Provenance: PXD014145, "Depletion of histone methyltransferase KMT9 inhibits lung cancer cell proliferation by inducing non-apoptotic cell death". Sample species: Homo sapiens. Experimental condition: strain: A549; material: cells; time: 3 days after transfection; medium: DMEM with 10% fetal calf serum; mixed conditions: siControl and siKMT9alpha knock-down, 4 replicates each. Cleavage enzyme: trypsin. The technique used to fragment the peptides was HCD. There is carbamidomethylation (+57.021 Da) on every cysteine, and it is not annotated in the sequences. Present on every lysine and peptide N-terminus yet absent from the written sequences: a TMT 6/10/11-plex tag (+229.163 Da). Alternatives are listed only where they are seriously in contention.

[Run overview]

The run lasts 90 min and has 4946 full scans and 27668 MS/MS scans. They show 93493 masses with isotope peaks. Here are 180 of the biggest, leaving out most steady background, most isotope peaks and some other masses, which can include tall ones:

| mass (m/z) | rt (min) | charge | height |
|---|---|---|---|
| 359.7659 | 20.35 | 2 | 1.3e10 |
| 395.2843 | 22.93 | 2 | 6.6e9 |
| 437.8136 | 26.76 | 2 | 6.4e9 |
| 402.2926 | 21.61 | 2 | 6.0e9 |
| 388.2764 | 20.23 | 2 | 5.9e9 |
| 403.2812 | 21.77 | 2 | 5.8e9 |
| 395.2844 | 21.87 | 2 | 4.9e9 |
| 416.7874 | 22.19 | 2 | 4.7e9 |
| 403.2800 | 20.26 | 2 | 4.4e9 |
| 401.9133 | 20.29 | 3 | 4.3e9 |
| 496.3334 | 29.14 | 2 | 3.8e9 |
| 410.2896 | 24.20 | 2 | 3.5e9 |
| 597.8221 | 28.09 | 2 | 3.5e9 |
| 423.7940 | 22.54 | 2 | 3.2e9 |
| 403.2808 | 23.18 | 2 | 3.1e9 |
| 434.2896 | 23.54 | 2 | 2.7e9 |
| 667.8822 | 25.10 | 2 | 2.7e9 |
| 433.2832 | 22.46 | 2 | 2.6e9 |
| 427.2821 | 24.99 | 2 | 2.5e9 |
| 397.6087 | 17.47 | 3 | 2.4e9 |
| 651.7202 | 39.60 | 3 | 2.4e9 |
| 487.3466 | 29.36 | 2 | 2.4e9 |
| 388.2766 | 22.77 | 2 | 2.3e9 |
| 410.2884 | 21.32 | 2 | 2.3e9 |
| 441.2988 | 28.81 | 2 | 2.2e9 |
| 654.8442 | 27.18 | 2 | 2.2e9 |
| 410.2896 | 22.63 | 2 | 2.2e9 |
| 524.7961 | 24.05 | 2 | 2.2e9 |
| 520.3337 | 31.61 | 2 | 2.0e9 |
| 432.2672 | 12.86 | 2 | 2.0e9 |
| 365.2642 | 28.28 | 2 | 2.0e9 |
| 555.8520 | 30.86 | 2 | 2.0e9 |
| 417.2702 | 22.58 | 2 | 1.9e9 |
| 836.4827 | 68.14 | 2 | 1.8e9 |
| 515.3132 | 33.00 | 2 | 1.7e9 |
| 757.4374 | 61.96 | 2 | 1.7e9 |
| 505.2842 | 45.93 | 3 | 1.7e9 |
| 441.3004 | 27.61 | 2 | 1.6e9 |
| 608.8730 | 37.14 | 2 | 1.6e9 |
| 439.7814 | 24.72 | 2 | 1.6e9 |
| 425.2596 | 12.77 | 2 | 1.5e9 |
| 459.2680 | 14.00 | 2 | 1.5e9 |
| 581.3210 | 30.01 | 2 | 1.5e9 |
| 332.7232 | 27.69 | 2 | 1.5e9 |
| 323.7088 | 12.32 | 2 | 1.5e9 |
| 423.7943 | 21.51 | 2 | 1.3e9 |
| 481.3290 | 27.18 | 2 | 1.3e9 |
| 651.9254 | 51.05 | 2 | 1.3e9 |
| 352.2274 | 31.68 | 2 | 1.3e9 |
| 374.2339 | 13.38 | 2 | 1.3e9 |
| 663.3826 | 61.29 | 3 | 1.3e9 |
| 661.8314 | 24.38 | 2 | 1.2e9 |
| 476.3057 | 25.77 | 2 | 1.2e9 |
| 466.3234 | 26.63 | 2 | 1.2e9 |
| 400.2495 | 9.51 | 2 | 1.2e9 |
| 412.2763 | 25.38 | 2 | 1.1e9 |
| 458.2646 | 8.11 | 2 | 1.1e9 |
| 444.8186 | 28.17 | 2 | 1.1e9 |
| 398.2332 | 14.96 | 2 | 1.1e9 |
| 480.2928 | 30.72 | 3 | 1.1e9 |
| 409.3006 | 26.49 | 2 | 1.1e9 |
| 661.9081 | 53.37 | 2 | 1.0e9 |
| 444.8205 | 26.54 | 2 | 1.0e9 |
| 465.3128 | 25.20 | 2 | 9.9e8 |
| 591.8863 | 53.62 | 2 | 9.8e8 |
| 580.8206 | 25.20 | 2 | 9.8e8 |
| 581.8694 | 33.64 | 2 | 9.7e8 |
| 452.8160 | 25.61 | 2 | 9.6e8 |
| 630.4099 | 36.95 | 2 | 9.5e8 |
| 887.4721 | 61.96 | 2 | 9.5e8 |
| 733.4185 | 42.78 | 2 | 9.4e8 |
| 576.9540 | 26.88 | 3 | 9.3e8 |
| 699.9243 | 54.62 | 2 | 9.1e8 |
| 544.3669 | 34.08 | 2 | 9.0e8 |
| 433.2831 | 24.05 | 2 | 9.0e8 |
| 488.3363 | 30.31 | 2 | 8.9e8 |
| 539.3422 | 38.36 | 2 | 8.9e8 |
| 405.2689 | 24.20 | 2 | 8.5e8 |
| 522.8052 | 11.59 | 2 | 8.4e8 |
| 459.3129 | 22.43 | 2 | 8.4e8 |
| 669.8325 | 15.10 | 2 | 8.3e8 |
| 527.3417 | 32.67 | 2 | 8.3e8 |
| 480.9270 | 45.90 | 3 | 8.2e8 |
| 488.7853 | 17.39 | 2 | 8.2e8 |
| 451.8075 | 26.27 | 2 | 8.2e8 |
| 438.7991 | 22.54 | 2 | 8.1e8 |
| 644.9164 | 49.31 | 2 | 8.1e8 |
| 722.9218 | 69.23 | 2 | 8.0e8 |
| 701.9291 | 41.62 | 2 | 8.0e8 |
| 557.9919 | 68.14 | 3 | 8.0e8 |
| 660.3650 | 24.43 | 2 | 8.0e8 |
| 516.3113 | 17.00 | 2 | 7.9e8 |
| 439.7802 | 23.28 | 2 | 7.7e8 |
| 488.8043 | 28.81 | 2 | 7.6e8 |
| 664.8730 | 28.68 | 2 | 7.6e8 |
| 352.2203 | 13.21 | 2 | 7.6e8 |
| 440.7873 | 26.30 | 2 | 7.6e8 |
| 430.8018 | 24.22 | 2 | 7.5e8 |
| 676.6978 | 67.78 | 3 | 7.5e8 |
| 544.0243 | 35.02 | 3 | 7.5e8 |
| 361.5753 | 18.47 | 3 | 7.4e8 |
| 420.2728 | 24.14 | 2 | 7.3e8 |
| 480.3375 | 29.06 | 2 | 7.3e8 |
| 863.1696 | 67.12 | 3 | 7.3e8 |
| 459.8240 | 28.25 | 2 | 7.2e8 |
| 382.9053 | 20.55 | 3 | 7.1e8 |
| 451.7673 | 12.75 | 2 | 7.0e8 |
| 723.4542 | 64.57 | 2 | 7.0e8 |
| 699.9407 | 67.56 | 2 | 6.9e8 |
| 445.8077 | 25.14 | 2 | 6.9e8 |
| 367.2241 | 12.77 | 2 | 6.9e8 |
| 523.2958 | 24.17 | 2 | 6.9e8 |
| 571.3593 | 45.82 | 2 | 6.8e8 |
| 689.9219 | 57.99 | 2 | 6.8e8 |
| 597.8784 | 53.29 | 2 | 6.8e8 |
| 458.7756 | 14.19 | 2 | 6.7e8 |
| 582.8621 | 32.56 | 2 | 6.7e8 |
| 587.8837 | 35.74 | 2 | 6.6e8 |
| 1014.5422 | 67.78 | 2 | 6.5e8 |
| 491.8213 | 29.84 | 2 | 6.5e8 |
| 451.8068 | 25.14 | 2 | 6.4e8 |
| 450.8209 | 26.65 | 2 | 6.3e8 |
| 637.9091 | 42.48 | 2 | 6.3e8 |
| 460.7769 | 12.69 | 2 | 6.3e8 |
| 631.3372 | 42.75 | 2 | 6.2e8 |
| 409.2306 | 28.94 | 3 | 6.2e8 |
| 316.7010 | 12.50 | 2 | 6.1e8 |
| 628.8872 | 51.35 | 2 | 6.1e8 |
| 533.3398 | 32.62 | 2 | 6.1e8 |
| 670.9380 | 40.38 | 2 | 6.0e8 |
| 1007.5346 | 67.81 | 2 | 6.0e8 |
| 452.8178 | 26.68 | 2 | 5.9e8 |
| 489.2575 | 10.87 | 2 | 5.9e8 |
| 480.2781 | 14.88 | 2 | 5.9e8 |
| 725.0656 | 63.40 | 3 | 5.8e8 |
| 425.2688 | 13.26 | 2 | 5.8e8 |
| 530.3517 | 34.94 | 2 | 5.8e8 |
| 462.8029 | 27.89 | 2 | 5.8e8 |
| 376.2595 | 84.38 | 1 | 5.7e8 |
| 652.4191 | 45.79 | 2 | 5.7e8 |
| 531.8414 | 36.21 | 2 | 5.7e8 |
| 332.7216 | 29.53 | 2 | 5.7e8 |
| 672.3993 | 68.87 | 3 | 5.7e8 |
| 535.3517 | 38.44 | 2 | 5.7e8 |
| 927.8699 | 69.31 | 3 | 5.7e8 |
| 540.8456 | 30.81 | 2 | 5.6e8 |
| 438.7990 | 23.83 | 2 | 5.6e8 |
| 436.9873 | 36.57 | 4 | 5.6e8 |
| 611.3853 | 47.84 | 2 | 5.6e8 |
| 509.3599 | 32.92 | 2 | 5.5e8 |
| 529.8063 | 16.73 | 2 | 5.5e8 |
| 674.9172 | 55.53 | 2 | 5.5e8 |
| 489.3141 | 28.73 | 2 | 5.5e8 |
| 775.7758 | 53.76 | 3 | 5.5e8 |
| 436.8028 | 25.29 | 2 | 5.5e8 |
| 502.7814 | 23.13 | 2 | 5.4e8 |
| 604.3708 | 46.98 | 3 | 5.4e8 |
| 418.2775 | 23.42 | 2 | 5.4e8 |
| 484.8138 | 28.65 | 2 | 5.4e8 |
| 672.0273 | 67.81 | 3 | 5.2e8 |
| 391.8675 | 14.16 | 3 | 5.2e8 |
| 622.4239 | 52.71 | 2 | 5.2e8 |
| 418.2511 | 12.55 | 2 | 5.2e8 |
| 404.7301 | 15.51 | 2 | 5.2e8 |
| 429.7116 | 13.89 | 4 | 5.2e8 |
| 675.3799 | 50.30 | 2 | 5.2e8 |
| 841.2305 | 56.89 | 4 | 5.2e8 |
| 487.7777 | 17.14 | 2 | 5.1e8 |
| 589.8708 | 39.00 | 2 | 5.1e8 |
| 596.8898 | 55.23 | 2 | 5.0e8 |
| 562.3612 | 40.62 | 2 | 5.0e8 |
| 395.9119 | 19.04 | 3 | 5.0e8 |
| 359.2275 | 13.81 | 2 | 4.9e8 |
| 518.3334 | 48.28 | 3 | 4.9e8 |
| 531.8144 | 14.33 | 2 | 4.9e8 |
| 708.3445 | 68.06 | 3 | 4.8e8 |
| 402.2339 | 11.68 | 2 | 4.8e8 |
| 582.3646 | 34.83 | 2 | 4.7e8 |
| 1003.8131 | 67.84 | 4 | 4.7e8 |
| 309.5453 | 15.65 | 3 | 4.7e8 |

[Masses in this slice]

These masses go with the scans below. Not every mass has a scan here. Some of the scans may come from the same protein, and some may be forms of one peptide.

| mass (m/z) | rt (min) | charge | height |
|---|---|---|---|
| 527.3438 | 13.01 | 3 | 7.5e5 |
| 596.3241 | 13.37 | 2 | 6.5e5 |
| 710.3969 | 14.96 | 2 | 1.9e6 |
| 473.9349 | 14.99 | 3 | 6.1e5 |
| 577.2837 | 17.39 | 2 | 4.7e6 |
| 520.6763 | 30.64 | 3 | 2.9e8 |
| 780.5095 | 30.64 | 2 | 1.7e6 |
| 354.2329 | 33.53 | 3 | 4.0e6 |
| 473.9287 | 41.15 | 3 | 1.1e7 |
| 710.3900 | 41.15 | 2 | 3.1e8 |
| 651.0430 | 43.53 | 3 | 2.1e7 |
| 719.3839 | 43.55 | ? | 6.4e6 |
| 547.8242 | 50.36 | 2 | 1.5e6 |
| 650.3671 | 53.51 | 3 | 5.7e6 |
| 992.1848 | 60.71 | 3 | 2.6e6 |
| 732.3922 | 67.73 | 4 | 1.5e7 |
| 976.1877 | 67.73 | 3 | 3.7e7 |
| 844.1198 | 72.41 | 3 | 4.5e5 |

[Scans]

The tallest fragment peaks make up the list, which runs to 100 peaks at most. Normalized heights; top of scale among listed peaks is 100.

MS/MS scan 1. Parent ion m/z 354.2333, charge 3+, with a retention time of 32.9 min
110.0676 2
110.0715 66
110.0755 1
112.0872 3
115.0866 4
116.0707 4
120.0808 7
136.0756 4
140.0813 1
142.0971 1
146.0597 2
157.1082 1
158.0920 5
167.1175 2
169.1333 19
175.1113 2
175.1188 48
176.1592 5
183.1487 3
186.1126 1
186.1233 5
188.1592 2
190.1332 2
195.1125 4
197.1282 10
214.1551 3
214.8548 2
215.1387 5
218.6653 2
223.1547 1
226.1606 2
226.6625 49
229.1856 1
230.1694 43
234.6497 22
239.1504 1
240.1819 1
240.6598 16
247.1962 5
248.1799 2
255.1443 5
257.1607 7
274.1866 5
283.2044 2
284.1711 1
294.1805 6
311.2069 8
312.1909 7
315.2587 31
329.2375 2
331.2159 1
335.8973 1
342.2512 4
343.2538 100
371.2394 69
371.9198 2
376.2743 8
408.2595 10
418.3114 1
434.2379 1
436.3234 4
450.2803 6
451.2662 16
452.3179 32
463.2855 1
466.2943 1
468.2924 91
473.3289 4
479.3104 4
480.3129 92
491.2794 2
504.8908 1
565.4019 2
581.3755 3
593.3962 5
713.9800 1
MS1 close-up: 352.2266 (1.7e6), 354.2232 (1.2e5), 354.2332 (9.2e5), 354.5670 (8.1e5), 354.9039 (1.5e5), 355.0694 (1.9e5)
Peptide call: LHLPPVR
Conf.: firm
Next best: none found
Labelled peaks:
| m/z | ion |
|---|---|
| 110.0715 | imm. H |
| 112.0872 | imm. R-NH3 |
| 157.1082 | y1-H2O |
| 158.0920 | y1-NH3 |
| 167.1175 | internal-PP-CO |
| 169.1333 | internal-PV-CO |
| 175.1188 | y1 |
| 186.1233 | y3^2 |
| 195.1125 | internal-PP |
| 197.1282 | internal-PV |
| 230.1694 | whole tag |
| 234.6497 | y4^2 |
| 240.6598 | b2^2 |
| 257.1607 | y2-NH3 |
| 274.1866 | y2 |
| 294.1805 | internal-PPV |
| 315.2587 | a1 |
| 343.2538 | b1 |
| 371.2394 | y3 |
| 450.2803 | y4-H2O |
| 451.2662 | y4-NH3 |
| 452.3179 | a2 |
| 468.2924 | y4 |
| 480.3129 | b2 |
| 565.4019 | a3 |
| 581.3755 | y5 |
| 593.3962 | b3 |

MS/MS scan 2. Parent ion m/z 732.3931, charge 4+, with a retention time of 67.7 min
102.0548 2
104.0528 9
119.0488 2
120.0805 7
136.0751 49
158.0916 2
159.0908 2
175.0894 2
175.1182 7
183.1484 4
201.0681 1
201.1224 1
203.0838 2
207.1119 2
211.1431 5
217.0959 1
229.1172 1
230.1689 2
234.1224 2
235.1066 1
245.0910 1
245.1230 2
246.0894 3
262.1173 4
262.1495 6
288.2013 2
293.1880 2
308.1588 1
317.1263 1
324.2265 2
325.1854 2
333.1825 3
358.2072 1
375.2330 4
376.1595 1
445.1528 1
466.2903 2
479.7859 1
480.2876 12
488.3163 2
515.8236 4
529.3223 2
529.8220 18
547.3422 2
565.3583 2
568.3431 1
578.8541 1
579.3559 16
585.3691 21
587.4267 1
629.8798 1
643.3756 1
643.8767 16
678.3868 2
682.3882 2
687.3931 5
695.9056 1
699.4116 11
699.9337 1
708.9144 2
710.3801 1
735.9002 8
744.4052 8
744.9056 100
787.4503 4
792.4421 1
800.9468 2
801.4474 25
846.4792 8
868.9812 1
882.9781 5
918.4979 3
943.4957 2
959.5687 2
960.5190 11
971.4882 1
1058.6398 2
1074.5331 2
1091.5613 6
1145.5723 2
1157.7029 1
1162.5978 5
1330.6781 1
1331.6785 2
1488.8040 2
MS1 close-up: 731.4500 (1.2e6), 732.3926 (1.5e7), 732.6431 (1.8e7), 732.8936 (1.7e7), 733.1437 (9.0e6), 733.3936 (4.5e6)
Peptide call: KGWEVVESDLYAMNFNPIISR
Conf.: firm
Next best: none found
Labelled peaks:
| m/z | ion |
|---|---|
| 102.0548 | imm. E |
| 104.0528 | imm. M |
| 120.0805 | imm. F |
| 136.0751 | imm. Y |
| 158.0916 | y1-NH3 |
| 159.0908 | imm. W |
| 175.0894 | internal-AM-CO |
| 175.1182 | y1 |
| 183.1484 | internal-PI-CO |
| 201.1224 | internal-IS |
| 203.0838 | internal-AM |
| 207.1119 | internal-YA-CO |
| 211.1431 | internal-PI |
| 229.1172 | internal-EV |
| 230.1689 | whole tag |
| 234.1224 | internal-NF-CO |
| 235.1066 | internal-YA |
| 245.1230 | y2-NH3 |
| 246.0894 | internal-MN |
| 262.1173 | internal-NF |
| 262.1495 | y2 |
| 293.1880 | y5^2 |
| 317.1263 | internal-AMN |
| 324.2265 | internal-PII |
| 325.1854 | internal-NPI |
| 358.2072 | y3-NH3 |
| 375.2330 | y3 |
| 376.1595 | internal-NFN |
| 480.2876 | b4^2 |
| 488.3163 | y4 |
| 529.8220 | b5^2 |
| 568.3431 | y5-NH3 |
| 579.3559 | b6^2 |
| 585.3691 | y5 |
| 587.4267 | b1 |
| 643.8767 | b7^2 |
| 678.3868 | b8-H2O^2 |
| 682.3882 | y6-NH3 |
| 687.3931 | b8^2 |
| 699.4116 | y6 |
| 735.9002 | b9-H2O^2 |
| 744.9056 | b9^2 |
| 792.4421 | b10-H2O^2 |
| 801.4474 | b10^2 |
| 846.4792 | y7 |
| 882.9781 | b11^2 |
| 918.4979 | b12^2 |
| 943.4957 | y8-NH3 |
| 959.5687 | b4 |
| 960.5190 | y8 |
| 1058.6398 | b5 |
| 1074.5331 | y9-NH3 |
| 1091.5613 | y9 |
| 1145.5723 | y10-NH3 |
| 1157.7029 | b6 |
| 1162.5978 | y10 |
| 1488.8040 | b9 |

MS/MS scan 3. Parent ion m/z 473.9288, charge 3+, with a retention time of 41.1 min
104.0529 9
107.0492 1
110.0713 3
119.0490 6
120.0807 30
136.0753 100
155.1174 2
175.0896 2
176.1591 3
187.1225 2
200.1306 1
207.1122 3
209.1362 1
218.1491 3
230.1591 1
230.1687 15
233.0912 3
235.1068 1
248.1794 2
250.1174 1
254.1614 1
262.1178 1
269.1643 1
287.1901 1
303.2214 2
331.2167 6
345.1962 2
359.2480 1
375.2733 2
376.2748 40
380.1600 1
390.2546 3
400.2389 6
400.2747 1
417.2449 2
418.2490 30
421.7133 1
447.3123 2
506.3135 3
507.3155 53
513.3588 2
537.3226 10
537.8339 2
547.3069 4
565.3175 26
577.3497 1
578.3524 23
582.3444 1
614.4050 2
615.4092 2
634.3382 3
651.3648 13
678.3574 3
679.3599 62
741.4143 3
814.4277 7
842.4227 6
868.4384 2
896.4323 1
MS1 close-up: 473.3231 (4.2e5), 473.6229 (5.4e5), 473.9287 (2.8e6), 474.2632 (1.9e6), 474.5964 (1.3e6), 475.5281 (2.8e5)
Peptide call: TSFNYAMK
Conf.: firm
Next best: none found
Labelled peaks:
| m/z | ion |
|---|---|
| 104.0529 | imm. M |
| 120.0807 | imm. F |
| 136.0753 | imm. Y |
| 207.1122 | internal-SF-CO |
| 230.1687 | whole tag |
| 235.1068 | internal-SF |
| 254.1614 | y2^2 |
| 262.1178 | internal-FN |
| 303.2214 | a1 |
| 331.2167 | b1 |
| 359.2480 | y1-NH3 |
| 376.2748 | y1 |
| 390.2546 | a2 |
| 400.2389 | b2-H2O |
| 418.2490 | b2 |
| 507.3155 | y2 |
| 537.3226 | a3 |
| 547.3069 | b3-H2O |
| 565.3175 | b3 |
| 578.3524 | y3 |
| 651.3648 | a4 |
| 679.3599 | b4 |
| 741.4143 | y4 |
| 814.4277 | a5 |
| 842.4227 | b5 |
| 896.4323 | b6-NH3 |

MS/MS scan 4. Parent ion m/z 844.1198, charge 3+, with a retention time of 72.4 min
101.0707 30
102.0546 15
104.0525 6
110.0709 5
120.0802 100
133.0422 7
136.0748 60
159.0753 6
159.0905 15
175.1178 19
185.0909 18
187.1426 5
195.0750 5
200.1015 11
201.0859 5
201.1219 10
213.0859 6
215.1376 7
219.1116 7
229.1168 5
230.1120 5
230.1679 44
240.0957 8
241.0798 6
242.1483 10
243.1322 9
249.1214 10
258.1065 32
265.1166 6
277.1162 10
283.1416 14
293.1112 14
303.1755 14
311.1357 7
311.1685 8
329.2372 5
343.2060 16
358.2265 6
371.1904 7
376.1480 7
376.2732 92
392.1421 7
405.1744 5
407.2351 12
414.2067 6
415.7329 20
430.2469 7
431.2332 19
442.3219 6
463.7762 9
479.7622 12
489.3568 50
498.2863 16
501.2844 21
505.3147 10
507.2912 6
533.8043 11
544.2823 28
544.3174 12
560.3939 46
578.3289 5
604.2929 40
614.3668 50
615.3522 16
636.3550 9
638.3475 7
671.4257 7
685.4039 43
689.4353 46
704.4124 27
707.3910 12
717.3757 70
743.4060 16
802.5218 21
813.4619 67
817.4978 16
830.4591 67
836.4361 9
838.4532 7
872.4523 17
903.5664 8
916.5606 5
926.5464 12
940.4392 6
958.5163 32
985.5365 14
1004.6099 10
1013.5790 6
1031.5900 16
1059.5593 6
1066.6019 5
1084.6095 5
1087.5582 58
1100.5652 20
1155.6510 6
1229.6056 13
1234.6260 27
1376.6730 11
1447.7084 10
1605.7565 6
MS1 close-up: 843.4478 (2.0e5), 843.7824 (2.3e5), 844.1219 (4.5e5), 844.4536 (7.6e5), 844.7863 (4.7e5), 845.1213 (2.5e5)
Peptide call: QMDLLQEFYETTLEALK
Conf.: firm
Next best: none found
Labelled peaks:
| m/z | ion |
|---|---|
| 101.0707 | imm. Q |
| 102.0546 | imm. E |
| 104.0525 | imm. M |
| 120.0802 | imm. F |
| 136.0748 | imm. Y |
| 187.1426 | internal-TL-CO |
| 201.0859 | internal-EA |
| 201.1219 | internal-DL-CO |
| 215.1376 | internal-TL |
| 229.1168 | internal-DL |
| 230.1120 | internal-QE-CO |
| 230.1679 | whole tag |
| 240.0957 | internal-QE-H2O |
| 242.1483 | internal-LQ |
| 243.1322 | internal-LE |
| 249.1214 | internal-EF-CO |
| 258.1065 | internal-QE |
| 265.1166 | internal-YE-CO |
| 277.1162 | internal-EF |
| 283.1416 | internal-FY-CO |
| 293.1112 | internal-YE |
| 311.1357 | internal-FY |
| 358.2265 | b1 |
| 371.1904 | internal-LQE |
| 376.2732 | y1 |
| 405.1744 | internal-QEF |
| 489.3568 | y2 |
| 560.3939 | y3 |
| 604.2929 | b3 |
| 671.4257 | y4-H2O |
| 689.4353 | y4 |
| 717.3757 | b4 |
| 802.5218 | y5 |
| 830.4591 | b5 |
| 903.5664 | y6 |
| 958.5163 | b6 |
| 1004.6099 | y7 |
| 1059.5593 | a7 |
| 1087.5582 | b7 |
| 1234.6260 | b8 |

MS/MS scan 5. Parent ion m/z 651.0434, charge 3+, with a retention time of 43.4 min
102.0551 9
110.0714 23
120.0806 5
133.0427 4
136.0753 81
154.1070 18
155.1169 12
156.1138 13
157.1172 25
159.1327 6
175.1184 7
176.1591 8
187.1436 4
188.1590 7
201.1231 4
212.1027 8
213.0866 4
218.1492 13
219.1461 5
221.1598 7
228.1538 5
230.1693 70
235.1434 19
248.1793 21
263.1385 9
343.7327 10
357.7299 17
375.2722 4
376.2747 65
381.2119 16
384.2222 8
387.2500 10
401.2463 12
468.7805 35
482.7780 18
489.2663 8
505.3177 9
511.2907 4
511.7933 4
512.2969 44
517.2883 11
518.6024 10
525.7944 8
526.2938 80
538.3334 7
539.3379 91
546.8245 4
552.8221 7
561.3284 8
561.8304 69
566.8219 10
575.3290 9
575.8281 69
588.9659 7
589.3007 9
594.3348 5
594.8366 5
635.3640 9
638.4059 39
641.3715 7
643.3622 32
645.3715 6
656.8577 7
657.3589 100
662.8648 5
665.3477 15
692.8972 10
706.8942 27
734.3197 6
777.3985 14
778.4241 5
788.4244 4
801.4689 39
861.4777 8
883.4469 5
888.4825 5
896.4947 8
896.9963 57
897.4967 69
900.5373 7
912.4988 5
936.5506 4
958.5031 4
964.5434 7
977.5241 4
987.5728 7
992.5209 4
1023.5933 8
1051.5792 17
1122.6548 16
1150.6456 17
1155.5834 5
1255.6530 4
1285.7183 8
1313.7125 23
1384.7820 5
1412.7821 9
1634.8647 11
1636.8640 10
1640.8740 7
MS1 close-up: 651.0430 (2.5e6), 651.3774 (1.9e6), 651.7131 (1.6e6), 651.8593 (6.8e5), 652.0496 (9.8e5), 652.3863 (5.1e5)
Peptide call: no peptide assigned

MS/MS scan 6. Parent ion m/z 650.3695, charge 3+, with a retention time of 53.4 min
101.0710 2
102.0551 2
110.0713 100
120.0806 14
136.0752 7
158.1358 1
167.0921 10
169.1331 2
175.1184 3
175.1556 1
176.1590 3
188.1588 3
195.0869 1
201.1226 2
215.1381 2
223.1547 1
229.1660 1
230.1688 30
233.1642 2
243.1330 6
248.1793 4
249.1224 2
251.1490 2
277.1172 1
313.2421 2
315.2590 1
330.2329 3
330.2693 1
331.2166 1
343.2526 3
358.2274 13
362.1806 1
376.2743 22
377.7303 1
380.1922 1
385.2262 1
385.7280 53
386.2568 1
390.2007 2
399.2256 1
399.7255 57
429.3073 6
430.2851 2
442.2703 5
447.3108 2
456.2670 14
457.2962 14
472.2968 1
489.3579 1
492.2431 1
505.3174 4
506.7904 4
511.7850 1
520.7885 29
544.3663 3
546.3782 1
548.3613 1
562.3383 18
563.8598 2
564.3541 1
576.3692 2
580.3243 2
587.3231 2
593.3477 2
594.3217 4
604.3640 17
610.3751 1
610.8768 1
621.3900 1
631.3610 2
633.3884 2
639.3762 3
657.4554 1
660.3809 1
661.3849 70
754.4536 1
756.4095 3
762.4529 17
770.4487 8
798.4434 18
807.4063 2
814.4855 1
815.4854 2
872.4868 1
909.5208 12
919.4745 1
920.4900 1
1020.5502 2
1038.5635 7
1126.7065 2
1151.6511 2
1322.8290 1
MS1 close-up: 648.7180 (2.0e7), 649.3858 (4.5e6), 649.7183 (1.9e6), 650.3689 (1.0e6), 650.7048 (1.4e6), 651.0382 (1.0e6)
Peptide call: QVFGHLEFLSGEK
Conf.: firm
Next best: none found
Labelled peaks:
| m/z | ion |
|---|---|
| 101.0710 | imm. Q |
| 102.0551 | imm. E |
| 110.0713 | imm. H |
| 120.0806 | imm. F |
| 167.0921 | internal-GH-CO |
| 195.0869 | internal-GH |
| 201.1226 | internal-LS |
| 215.1381 | internal-LE-CO |
| 223.1547 | internal-HL-CO |
| 230.1688 | whole tag |
| 243.1330 | internal-LE |
| 249.1224 | internal-EF-CO |
| 251.1490 | internal-HL |
| 277.1172 | internal-EF |
| 330.2329 | a1 |
| 358.2274 | b1 |
| 362.1806 | internal-HLE-H2O |
| 376.2743 | y1 |
| 380.1922 | internal-HLE |
| 390.2007 | internal-LEF |
| 399.7255 | b5^2 |
| 456.2670 | b6^2 |
| 457.2962 | b2 |
| 505.3174 | y2 |
| 511.7850 | b7-H2O^2 |
| 520.7885 | b7^2 |
| 562.3383 | y3 |
| 576.3692 | a3 |
| 594.3217 | b8^2 |
| 604.3640 | b3 |
| 631.3610 | y4-H2O |
| 633.3884 | a4 |
| 661.3849 | b4 |
| 762.4529 | y5 |
| 770.4487 | a5 |
| 798.4434 | b5 |
| 909.5208 | y6 |
| 1020.5502 | y7-H2O |
| 1038.5635 | y7 |
| 1151.6511 | y8 |

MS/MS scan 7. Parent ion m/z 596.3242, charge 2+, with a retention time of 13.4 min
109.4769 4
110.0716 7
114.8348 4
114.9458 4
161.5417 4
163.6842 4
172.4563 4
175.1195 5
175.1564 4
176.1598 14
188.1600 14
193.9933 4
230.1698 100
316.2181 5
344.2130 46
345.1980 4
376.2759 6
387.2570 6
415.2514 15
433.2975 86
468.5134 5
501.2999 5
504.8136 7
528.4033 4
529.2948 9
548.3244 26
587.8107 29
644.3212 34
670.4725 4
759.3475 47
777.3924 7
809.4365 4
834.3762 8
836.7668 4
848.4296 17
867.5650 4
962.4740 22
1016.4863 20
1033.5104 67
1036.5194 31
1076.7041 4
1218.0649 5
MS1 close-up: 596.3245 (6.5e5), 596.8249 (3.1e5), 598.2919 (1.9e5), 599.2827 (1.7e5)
Peptide call: NANDDGK
Conf.: firm
Next best: none found
Labelled peaks:
| m/z | ion |
|---|---|
| 230.1698 | whole tag |
| 316.2181 | a1 |
| 344.2130 | b1 |
| 376.2759 | y1 |
| 387.2570 | a2 |
| 415.2514 | b2 |
| 433.2975 | y2 |
| 501.2999 | a3 |
| 529.2948 | b3 |
| 548.3244 | y3 |
| 587.8107 | precursor-NH3^2 |
| 644.3212 | b4 |
| 759.3475 | b5 |
| 777.3924 | y5 |
| 848.4296 | y6 |

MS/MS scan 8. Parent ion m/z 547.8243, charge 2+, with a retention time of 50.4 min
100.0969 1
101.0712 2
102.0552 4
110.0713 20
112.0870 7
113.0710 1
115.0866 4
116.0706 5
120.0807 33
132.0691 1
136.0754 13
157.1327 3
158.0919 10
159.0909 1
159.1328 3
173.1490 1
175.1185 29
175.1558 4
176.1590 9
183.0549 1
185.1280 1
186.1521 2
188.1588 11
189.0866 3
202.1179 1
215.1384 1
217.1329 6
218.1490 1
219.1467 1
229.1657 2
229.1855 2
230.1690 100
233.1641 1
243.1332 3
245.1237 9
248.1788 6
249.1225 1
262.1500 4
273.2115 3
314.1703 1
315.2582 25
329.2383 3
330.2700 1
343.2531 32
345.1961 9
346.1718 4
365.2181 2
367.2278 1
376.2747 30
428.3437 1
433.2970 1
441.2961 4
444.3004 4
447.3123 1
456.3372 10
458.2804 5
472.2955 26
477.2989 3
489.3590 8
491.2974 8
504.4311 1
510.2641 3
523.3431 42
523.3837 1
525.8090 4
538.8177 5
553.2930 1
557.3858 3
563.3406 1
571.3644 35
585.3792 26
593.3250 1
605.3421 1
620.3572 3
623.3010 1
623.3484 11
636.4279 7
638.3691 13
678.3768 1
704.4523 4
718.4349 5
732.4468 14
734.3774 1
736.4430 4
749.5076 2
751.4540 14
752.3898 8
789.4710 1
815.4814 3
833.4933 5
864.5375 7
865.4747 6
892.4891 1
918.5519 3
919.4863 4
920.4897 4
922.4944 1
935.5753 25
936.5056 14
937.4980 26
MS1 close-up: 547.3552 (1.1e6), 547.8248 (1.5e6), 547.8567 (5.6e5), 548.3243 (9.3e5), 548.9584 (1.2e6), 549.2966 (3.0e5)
Peptide call: LELFTSR
Conf.: firm
Next best: none found
Labelled peaks:
| m/z | ion |
|---|---|
| 102.0552 | imm. E |
| 112.0870 | imm. R-NH3 |
| 120.0807 | imm. F |
| 158.0919 | y1-NH3 |
| 175.1185 | y1 |
| 230.1690 | whole tag |
| 245.1237 | y2-NH3 |
| 262.1500 | y2 |
| 315.2582 | a1 |
| 343.2531 | b1 |
| 346.1718 | y3-NH3 |
| 444.3004 | a2 |
| 472.2955 | b2 |
| 510.2641 | y4 |
| 538.8177 | precursor-H2O^2 |
| 557.3858 | a3 |
| 585.3792 | b3 |
| 605.3421 | y5-H2O |
| 623.3484 | y5 |
| 704.4523 | a4 |
| 732.4468 | b4 |
| 734.3774 | y6-H2O |
| 752.3898 | y6 |
| 815.4814 | b5-H2O |
| 833.4933 | b5 |

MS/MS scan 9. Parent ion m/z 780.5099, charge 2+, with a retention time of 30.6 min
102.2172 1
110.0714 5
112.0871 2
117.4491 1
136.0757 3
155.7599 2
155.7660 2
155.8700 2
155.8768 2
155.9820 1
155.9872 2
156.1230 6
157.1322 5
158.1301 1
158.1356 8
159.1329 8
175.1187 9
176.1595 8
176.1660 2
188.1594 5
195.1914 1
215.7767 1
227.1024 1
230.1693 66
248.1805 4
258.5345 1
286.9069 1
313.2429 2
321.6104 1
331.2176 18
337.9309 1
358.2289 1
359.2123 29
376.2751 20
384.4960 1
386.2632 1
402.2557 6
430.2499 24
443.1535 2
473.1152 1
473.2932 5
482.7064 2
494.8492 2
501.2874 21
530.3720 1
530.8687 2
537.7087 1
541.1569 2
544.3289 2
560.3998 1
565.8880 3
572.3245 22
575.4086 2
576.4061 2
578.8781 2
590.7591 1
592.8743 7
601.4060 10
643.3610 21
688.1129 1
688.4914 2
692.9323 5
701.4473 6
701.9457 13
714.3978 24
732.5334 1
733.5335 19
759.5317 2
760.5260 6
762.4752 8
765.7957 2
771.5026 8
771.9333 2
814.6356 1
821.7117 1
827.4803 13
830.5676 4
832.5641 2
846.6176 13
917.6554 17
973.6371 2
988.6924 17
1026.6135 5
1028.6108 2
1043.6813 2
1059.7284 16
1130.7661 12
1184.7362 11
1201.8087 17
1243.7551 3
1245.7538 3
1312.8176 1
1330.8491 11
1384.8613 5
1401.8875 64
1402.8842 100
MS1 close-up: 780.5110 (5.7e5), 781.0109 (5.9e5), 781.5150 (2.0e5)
Peptide call: EAAAAALKK
Conf.: firm
Next best: none found
Labelled peaks:
| m/z | ion |
|---|---|
| 230.1693 | whole tag |
| 331.2176 | a1 |
| 359.2123 | b1 |
| 376.2751 | y1 |
| 402.2557 | a2 |
| 430.2499 | b2 |
| 473.2932 | a3 |
| 494.8492 | y5^2 |
| 501.2874 | b3 |
| 530.3720 | y6^2 |
| 530.8687 | y6^2 isotope |
| 544.3289 | a4 |
| 565.8880 | y7^2 |
| 572.3245 | b4 |
| 592.8743 | b8^2 |
| 601.4060 | y8^2 |
| 643.3610 | b5 |
| 714.3978 | b6 |
| 733.5335 | y2 |
| 771.5026 | precursor-H2O^2 |
| 827.4803 | b7 |
| 846.6176 | y3 |
| 917.6554 | y4 |
| 988.6924 | y5 |
| 1059.7284 | y6 |
| 1130.7661 | y7 |
| 1184.7362 | b8 |
| 1201.8087 | y8 |

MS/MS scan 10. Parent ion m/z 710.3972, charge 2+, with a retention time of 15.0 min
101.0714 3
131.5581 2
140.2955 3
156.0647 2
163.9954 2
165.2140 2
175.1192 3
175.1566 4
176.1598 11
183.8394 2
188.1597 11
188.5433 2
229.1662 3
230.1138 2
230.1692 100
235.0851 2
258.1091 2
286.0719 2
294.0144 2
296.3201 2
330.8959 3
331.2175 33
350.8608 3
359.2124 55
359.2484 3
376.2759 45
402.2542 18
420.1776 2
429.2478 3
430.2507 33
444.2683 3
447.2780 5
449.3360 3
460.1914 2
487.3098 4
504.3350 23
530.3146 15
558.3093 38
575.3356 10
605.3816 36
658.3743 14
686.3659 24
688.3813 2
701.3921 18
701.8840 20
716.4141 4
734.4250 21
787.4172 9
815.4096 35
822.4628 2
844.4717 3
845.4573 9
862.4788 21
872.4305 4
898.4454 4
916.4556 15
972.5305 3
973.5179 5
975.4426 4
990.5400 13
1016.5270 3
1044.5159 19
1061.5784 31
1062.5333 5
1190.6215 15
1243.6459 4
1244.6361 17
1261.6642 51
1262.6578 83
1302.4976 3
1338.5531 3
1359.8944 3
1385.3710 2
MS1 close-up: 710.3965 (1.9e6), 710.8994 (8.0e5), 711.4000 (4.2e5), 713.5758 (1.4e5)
Peptide call: EAQQETQK
Conf.: firm
Next best: none found
Labelled peaks:
| m/z | ion |
|---|---|
| 101.0714 | imm. Q |
| 230.1138 | internal-TQ |
| 230.1692 | whole tag |
| 258.1091 | internal-QE |
| 331.2175 | a1 |
| 359.2124 | b1 |
| 359.2484 | y1-NH3 |
| 376.2759 | y1 |
| 402.2542 | a2 |
| 430.2507 | b2 |
| 487.3098 | y2-NH3 |
| 504.3350 | y2 |
| 530.3146 | a3 |
| 558.3093 | b3 |
| 605.3816 | y3 |
| 658.3743 | a4 |
| 686.3659 | b4 |
| 701.3921 | precursor-H2O^2 |
| 701.8840 | precursor-NH3^2 |
| 716.4141 | y4-H2O |
| 734.4250 | y4 |
| 787.4172 | a5 |
| 815.4096 | b5 |
| 844.4717 | y5-H2O |
| 845.4573 | y5-NH3 |
| 862.4788 | y5 |
| 898.4454 | b6-H2O |
| 916.4556 | b6 |
| 972.5305 | y6-H2O |
| 973.5179 | y6-NH3 |
| 990.5400 | y6 |
| 1016.5270 | a7 |
| 1044.5159 | b7 |
| 1061.5784 | y7 |

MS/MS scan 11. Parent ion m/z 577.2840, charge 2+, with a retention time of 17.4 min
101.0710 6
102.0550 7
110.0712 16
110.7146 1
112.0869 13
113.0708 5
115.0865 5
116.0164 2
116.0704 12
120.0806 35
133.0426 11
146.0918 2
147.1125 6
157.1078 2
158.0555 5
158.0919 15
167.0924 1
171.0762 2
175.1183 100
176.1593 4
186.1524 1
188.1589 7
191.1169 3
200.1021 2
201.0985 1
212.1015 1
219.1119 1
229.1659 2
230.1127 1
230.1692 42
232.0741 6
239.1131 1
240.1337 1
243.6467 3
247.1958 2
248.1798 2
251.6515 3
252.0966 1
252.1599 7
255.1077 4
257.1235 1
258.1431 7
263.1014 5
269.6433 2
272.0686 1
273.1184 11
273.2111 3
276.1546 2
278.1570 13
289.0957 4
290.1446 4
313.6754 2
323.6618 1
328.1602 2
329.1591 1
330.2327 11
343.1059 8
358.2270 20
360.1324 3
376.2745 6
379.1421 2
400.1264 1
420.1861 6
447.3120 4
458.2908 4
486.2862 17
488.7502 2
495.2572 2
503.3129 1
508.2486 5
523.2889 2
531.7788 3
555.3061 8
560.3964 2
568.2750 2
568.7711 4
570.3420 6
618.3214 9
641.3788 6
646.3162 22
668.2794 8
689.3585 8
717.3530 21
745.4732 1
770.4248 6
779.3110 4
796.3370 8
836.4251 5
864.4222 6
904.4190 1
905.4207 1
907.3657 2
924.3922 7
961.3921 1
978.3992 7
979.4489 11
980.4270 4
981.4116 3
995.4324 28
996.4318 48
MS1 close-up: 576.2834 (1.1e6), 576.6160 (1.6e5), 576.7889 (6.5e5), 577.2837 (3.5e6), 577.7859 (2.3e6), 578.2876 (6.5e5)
Peptide call: QQCAFDR
Conf.: firm
Next best: none found
Labelled peaks:
| m/z | ion |
|---|---|
| 101.0710 | imm. Q |
| 112.0869 | imm. R-NH3 |
| 120.0806 | imm. F |
| 133.0426 | imm. C(cam) |
| 157.1078 | y1-H2O |
| 158.0919 | y1-NH3 |
| 175.1183 | y1 |
| 191.1169 | internal-AF-CO |
| 219.1119 | internal-AF |
| 230.1692 | whole tag |
| 232.0741 | internal-CA |
| 263.1014 | internal-FD |
| 273.1184 | y2-NH3 |
| 289.0957 | internal-QC |
| 290.1446 | y2 |
| 330.2327 | a1 |
| 358.2270 | b1 |
| 360.1324 | internal-QCA |
| 379.1421 | internal-CAF |
| 420.1861 | y3-NH3 |
| 458.2908 | a2 |
| 486.2862 | b2 |
| 508.2486 | y4 |
| 568.2750 | precursor-H2O^2 |
| 568.7711 | precursor-NH3^2 |
| 618.3214 | a3 |
| 646.3162 | b3 |
| 668.2794 | y5 |
| 689.3585 | a4 |
| 717.3530 | b4 |
| 779.3110 | y6-NH3 |
| 796.3370 | y6 |
| 836.4251 | a5 |
| 864.4222 | b5 |
| 979.4489 | b6 |

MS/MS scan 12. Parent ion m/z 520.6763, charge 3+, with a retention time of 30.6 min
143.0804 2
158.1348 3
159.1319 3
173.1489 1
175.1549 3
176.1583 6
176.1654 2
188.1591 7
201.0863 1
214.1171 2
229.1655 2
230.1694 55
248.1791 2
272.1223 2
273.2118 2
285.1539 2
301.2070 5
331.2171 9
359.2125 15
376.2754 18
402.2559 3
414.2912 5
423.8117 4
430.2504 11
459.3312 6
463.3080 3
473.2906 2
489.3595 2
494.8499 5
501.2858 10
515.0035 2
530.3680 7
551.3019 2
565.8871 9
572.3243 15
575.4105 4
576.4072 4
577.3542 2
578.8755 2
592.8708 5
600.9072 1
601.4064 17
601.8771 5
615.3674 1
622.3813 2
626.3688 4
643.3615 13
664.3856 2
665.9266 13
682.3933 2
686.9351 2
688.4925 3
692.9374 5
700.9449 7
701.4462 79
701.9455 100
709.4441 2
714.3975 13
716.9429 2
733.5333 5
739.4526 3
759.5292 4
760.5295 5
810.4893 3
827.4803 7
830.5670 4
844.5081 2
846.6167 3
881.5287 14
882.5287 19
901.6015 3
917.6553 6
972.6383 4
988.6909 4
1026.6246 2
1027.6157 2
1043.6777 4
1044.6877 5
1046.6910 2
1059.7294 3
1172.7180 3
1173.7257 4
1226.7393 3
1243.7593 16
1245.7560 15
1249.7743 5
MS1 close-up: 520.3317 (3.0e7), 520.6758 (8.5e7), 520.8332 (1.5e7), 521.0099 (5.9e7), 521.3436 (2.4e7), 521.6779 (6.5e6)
The same neutral mass as scan 9, in a different charge state and at about the same time. The peaks in common include scan 9's y3, y4, y5, y5^2, y6, y6^2, y7^2 and y8^2.
Peptide call: EAAAAALKK
Conf.: firm
Next best: none found
Labelled peaks:
| m/z | ion |
|---|---|
| 214.1171 | internal-AAA |
| 230.1694 | whole tag |
| 285.1539 | internal-AAAA |
| 331.2171 | a1 |
| 359.2125 | b1 |
| 376.2754 | y1 |
| 402.2559 | a2 |
| 423.8117 | y3^2 |
| 430.2504 | b2 |
| 459.3312 | y4^2 |
| 473.2906 | a3 |
| 494.8499 | y5^2 |
| 501.2858 | b3 |
| 515.0035 | precursor-NH3^3 |
| 530.3680 | y6^2 |
| 565.8871 | y7^2 |
| 572.3243 | b4 |
| 592.8708 | b8^2 |
| 601.4064 | y8^2 |
| 615.3674 | a5 |
| 643.3615 | b5 |
| 714.3975 | b6 |
| 733.5333 | y2 |
| 827.4803 | b7 |
| 846.6167 | y3 |
| 917.6553 | y4 |
| 988.6909 | y5 |
| 1059.7294 | y6 |

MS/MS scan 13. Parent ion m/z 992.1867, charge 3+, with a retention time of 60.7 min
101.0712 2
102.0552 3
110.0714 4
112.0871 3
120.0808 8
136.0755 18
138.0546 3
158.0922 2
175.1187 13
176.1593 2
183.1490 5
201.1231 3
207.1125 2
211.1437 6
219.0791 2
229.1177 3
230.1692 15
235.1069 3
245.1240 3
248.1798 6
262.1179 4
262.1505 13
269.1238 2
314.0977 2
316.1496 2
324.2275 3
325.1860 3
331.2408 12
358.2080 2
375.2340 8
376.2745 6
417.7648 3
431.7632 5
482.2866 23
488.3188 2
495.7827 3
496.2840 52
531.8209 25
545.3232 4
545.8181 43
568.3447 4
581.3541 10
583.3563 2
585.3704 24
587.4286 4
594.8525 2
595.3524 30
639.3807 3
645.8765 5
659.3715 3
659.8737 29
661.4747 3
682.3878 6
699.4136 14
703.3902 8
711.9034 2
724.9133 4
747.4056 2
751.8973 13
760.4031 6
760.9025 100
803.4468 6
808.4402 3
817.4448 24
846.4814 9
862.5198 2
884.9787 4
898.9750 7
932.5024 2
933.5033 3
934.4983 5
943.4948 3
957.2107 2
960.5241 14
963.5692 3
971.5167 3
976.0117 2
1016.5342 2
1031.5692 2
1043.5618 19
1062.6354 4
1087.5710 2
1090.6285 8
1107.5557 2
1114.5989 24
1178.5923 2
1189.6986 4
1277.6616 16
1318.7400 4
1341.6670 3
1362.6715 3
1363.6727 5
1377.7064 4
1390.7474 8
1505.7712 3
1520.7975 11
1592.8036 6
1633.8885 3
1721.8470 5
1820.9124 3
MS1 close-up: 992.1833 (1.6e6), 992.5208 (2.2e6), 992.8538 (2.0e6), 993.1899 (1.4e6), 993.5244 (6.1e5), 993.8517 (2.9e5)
Relative to scan 2, the neutral mass is about 47.99 Da heavier. The peaks in common include scan 2's y1, y2, y3, y4, y5, y6, y7 and y8.
Peptide call: KGW(diox)EVVESDLYAM(ox)NFNPIISR
Conf.: good
Next best: none found
Labelled peaks:
| m/z | ion |
|---|---|
| 102.0552 | imm. E |
| 112.0871 | imm. R-NH3 |
| 120.0808 | imm. F |
| 136.0755 | imm. Y |
| 158.0922 | y1-NH3 |
| 175.1187 | y1 |
| 183.1490 | internal-PI-CO |
| 201.1231 | internal-IS |
| 207.1125 | internal-YA-CO |
| 211.1437 | internal-PI |
| 219.0791 | internal-AM(ox) |
| 229.1177 | internal-EV |
| 230.1692 | whole tag |
| 235.1069 | internal-YA |
| 245.1240 | y2-NH3 |
| 262.1179 | internal-NF |
| 262.1505 | y2 |
| 316.1496 | internal-VES |
| 324.2275 | internal-PII |
| 325.1860 | internal-NPI |
| 358.2080 | y3-NH3 |
| 375.2340 | y3 |
| 431.7632 | b3^2 |
| 488.3188 | y4 |
| 496.2840 | b4^2 |
| 545.8181 | b5^2 |
| 568.3447 | y5-NH3 |
| 585.3704 | y5 |
| 587.4286 | b1 |
| 595.3524 | b6^2 |
| 659.8737 | b7^2 |
| 682.3878 | y6-NH3 |
| 699.4136 | y6 |
| 703.3902 | b8^2 |
| 751.8973 | b9-H2O^2 |
| 760.9025 | b9^2 |
| 808.4402 | b10-H2O^2 |
| 817.4448 | b10^2 |
| 846.4814 | y7 |
| 862.5198 | b3 |
| 898.9750 | b11^2 |
| 934.4983 | b12^2 |
| 943.4948 | y8-NH3 |
| 960.5241 | y8 |
| 1043.5618 | y9-CH4SO |
| 1062.6354 | a5 |
| 1090.6285 | b5 |
| 1107.5557 | y9 |
| 1114.5989 | y10-CH4SO |
| 1178.5923 | y10 |
| 1189.6986 | b6 |
| 1277.6616 | y11-CH4SO |
| 1318.7400 | b7 |
| 1341.6670 | y11 |
| 1390.7474 | y12-CH4SO |
| 1505.7712 | y13-CH4SO |
| 1520.7975 | b9 |
| 1592.8036 | y14-CH4SO |
| 1633.8885 | b10 |
| 1721.8470 | y15-CH4SO |
| 1820.9124 | y16-CH4SO |

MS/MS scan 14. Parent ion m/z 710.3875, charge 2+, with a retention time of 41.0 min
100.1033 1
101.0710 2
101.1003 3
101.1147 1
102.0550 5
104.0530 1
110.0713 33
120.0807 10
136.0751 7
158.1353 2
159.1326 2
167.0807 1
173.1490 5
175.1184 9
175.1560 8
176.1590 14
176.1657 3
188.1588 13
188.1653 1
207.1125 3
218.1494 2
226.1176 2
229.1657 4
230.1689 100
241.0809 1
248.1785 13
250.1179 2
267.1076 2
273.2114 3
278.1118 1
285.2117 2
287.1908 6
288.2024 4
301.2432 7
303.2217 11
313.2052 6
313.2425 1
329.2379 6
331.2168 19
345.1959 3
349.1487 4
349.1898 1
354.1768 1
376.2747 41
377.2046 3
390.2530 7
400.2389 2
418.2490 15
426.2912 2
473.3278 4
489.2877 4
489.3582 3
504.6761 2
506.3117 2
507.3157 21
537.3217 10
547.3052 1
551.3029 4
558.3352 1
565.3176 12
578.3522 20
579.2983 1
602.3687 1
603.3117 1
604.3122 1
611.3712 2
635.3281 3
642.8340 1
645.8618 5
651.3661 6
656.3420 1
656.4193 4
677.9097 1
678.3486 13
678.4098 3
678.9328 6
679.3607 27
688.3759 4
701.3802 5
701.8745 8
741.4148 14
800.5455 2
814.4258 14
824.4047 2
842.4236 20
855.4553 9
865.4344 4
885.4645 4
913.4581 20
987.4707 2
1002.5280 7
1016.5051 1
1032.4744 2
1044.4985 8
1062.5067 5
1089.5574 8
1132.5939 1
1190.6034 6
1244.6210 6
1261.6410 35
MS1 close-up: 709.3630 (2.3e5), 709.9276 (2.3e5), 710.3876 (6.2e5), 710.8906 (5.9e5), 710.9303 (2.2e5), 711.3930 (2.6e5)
The same neutral mass as scan 3, in a different charge state and at about the same time. Recurring here: that scan's b2, b3, b4, b5, y1, y2, y3 and y4.
Peptide call: TSFNYAMK
Conf.: firm
Next best: none found
Labelled peaks:
| m/z | ion |
|---|---|
| 104.0530 | imm. M |
| 120.0807 | imm. F |
| 136.0751 | imm. Y |
| 230.1689 | whole tag |
| 250.1179 | internal-NY-CO |
| 278.1118 | internal-NY |
| 303.2217 | a1 |
| 331.2168 | b1 |
| 349.1487 | internal-SFN |
| 376.2747 | y1 |
| 390.2530 | a2 |
| 400.2389 | b2-H2O |
| 418.2490 | b2 |
| 507.3157 | y2 |
| 537.3217 | a3 |
| 547.3052 | b3-H2O |
| 565.3176 | b3 |
| 578.3522 | y3 |
| 651.3661 | a4 |
| 679.3607 | b4 |
| 701.3802 | precursor-H2O^2 |
| 701.8745 | precursor-NH3^2 |
| 741.4148 | y4 |
| 814.4258 | a5 |
| 824.4047 | b5-H2O |
| 842.4236 | b5 |
| 855.4553 | y5 |
| 885.4645 | a6 |
| 913.4581 | b6 |
| 1002.5280 | y6 |
| 1016.5051 | a7 |
| 1044.4985 | b7 |
| 1089.5574 | y7 |

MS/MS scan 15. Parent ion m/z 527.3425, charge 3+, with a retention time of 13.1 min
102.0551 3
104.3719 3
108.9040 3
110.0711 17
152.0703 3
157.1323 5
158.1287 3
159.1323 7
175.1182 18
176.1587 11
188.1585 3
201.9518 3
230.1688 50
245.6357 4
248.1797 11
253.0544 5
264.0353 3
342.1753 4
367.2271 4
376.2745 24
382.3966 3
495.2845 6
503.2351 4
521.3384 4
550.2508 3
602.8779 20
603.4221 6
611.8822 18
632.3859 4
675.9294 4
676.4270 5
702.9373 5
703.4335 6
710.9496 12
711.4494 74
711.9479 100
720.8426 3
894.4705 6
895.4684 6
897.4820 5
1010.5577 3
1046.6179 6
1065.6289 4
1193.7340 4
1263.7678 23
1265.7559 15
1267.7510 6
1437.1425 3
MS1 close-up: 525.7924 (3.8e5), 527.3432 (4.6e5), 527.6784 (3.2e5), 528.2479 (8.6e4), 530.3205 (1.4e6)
Peptide call: none found

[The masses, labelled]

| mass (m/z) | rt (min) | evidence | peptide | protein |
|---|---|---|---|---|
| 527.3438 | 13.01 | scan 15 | no label | - |
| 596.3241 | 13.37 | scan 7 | NANDDGK | DDX59 |
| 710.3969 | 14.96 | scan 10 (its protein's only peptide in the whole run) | EAQQETQK | SH3BP5L (rests on one peptide) |
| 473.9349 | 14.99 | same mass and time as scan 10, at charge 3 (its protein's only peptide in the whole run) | EAQQETQK | SH3BP5L (rests on one peptide) |
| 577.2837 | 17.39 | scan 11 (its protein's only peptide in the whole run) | QQCAFDR | FAM76A (or a close relative) (rests on one peptide) |
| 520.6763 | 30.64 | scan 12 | EAAAAALKK | NQO1 |
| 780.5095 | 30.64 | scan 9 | EAAAAALKK | NQO1 |
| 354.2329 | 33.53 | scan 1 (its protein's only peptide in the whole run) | LHLPPVR | LRPAP1 (rests on one peptide) |
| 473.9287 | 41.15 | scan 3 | TSFNYAMK | NQO1 |
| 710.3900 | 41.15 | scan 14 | TSFNYAMK | NQO1 |
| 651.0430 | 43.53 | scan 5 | no label | - |
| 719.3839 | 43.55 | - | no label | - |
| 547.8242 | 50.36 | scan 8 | LELFTSR | STAG2 (or a close relative) |
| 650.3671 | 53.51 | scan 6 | QVFGHLEFLSGEK | KNOP1 |
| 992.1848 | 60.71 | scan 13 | KGW(diox)EVVESDLYAM(ox)NFNPIISR | NQO1 |
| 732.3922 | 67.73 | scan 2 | KGWEVVESDLYAMNFNPIISR | NQO1 |
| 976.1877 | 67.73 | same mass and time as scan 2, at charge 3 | KGWEVVESDLYAMNFNPIISR | NQO1 |
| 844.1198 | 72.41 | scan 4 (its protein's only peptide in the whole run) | QMDLLQEFYETTLEALK | COPS2 (rests on one peptide) |

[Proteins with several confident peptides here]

- Scans 2, 3, 9, 12, 13 and 14: 3 peptides of NAD(P)H dehydrogenase [quinone] 1 (NQO1, P15559). These scans cover residues 16-53 of its 274 residues.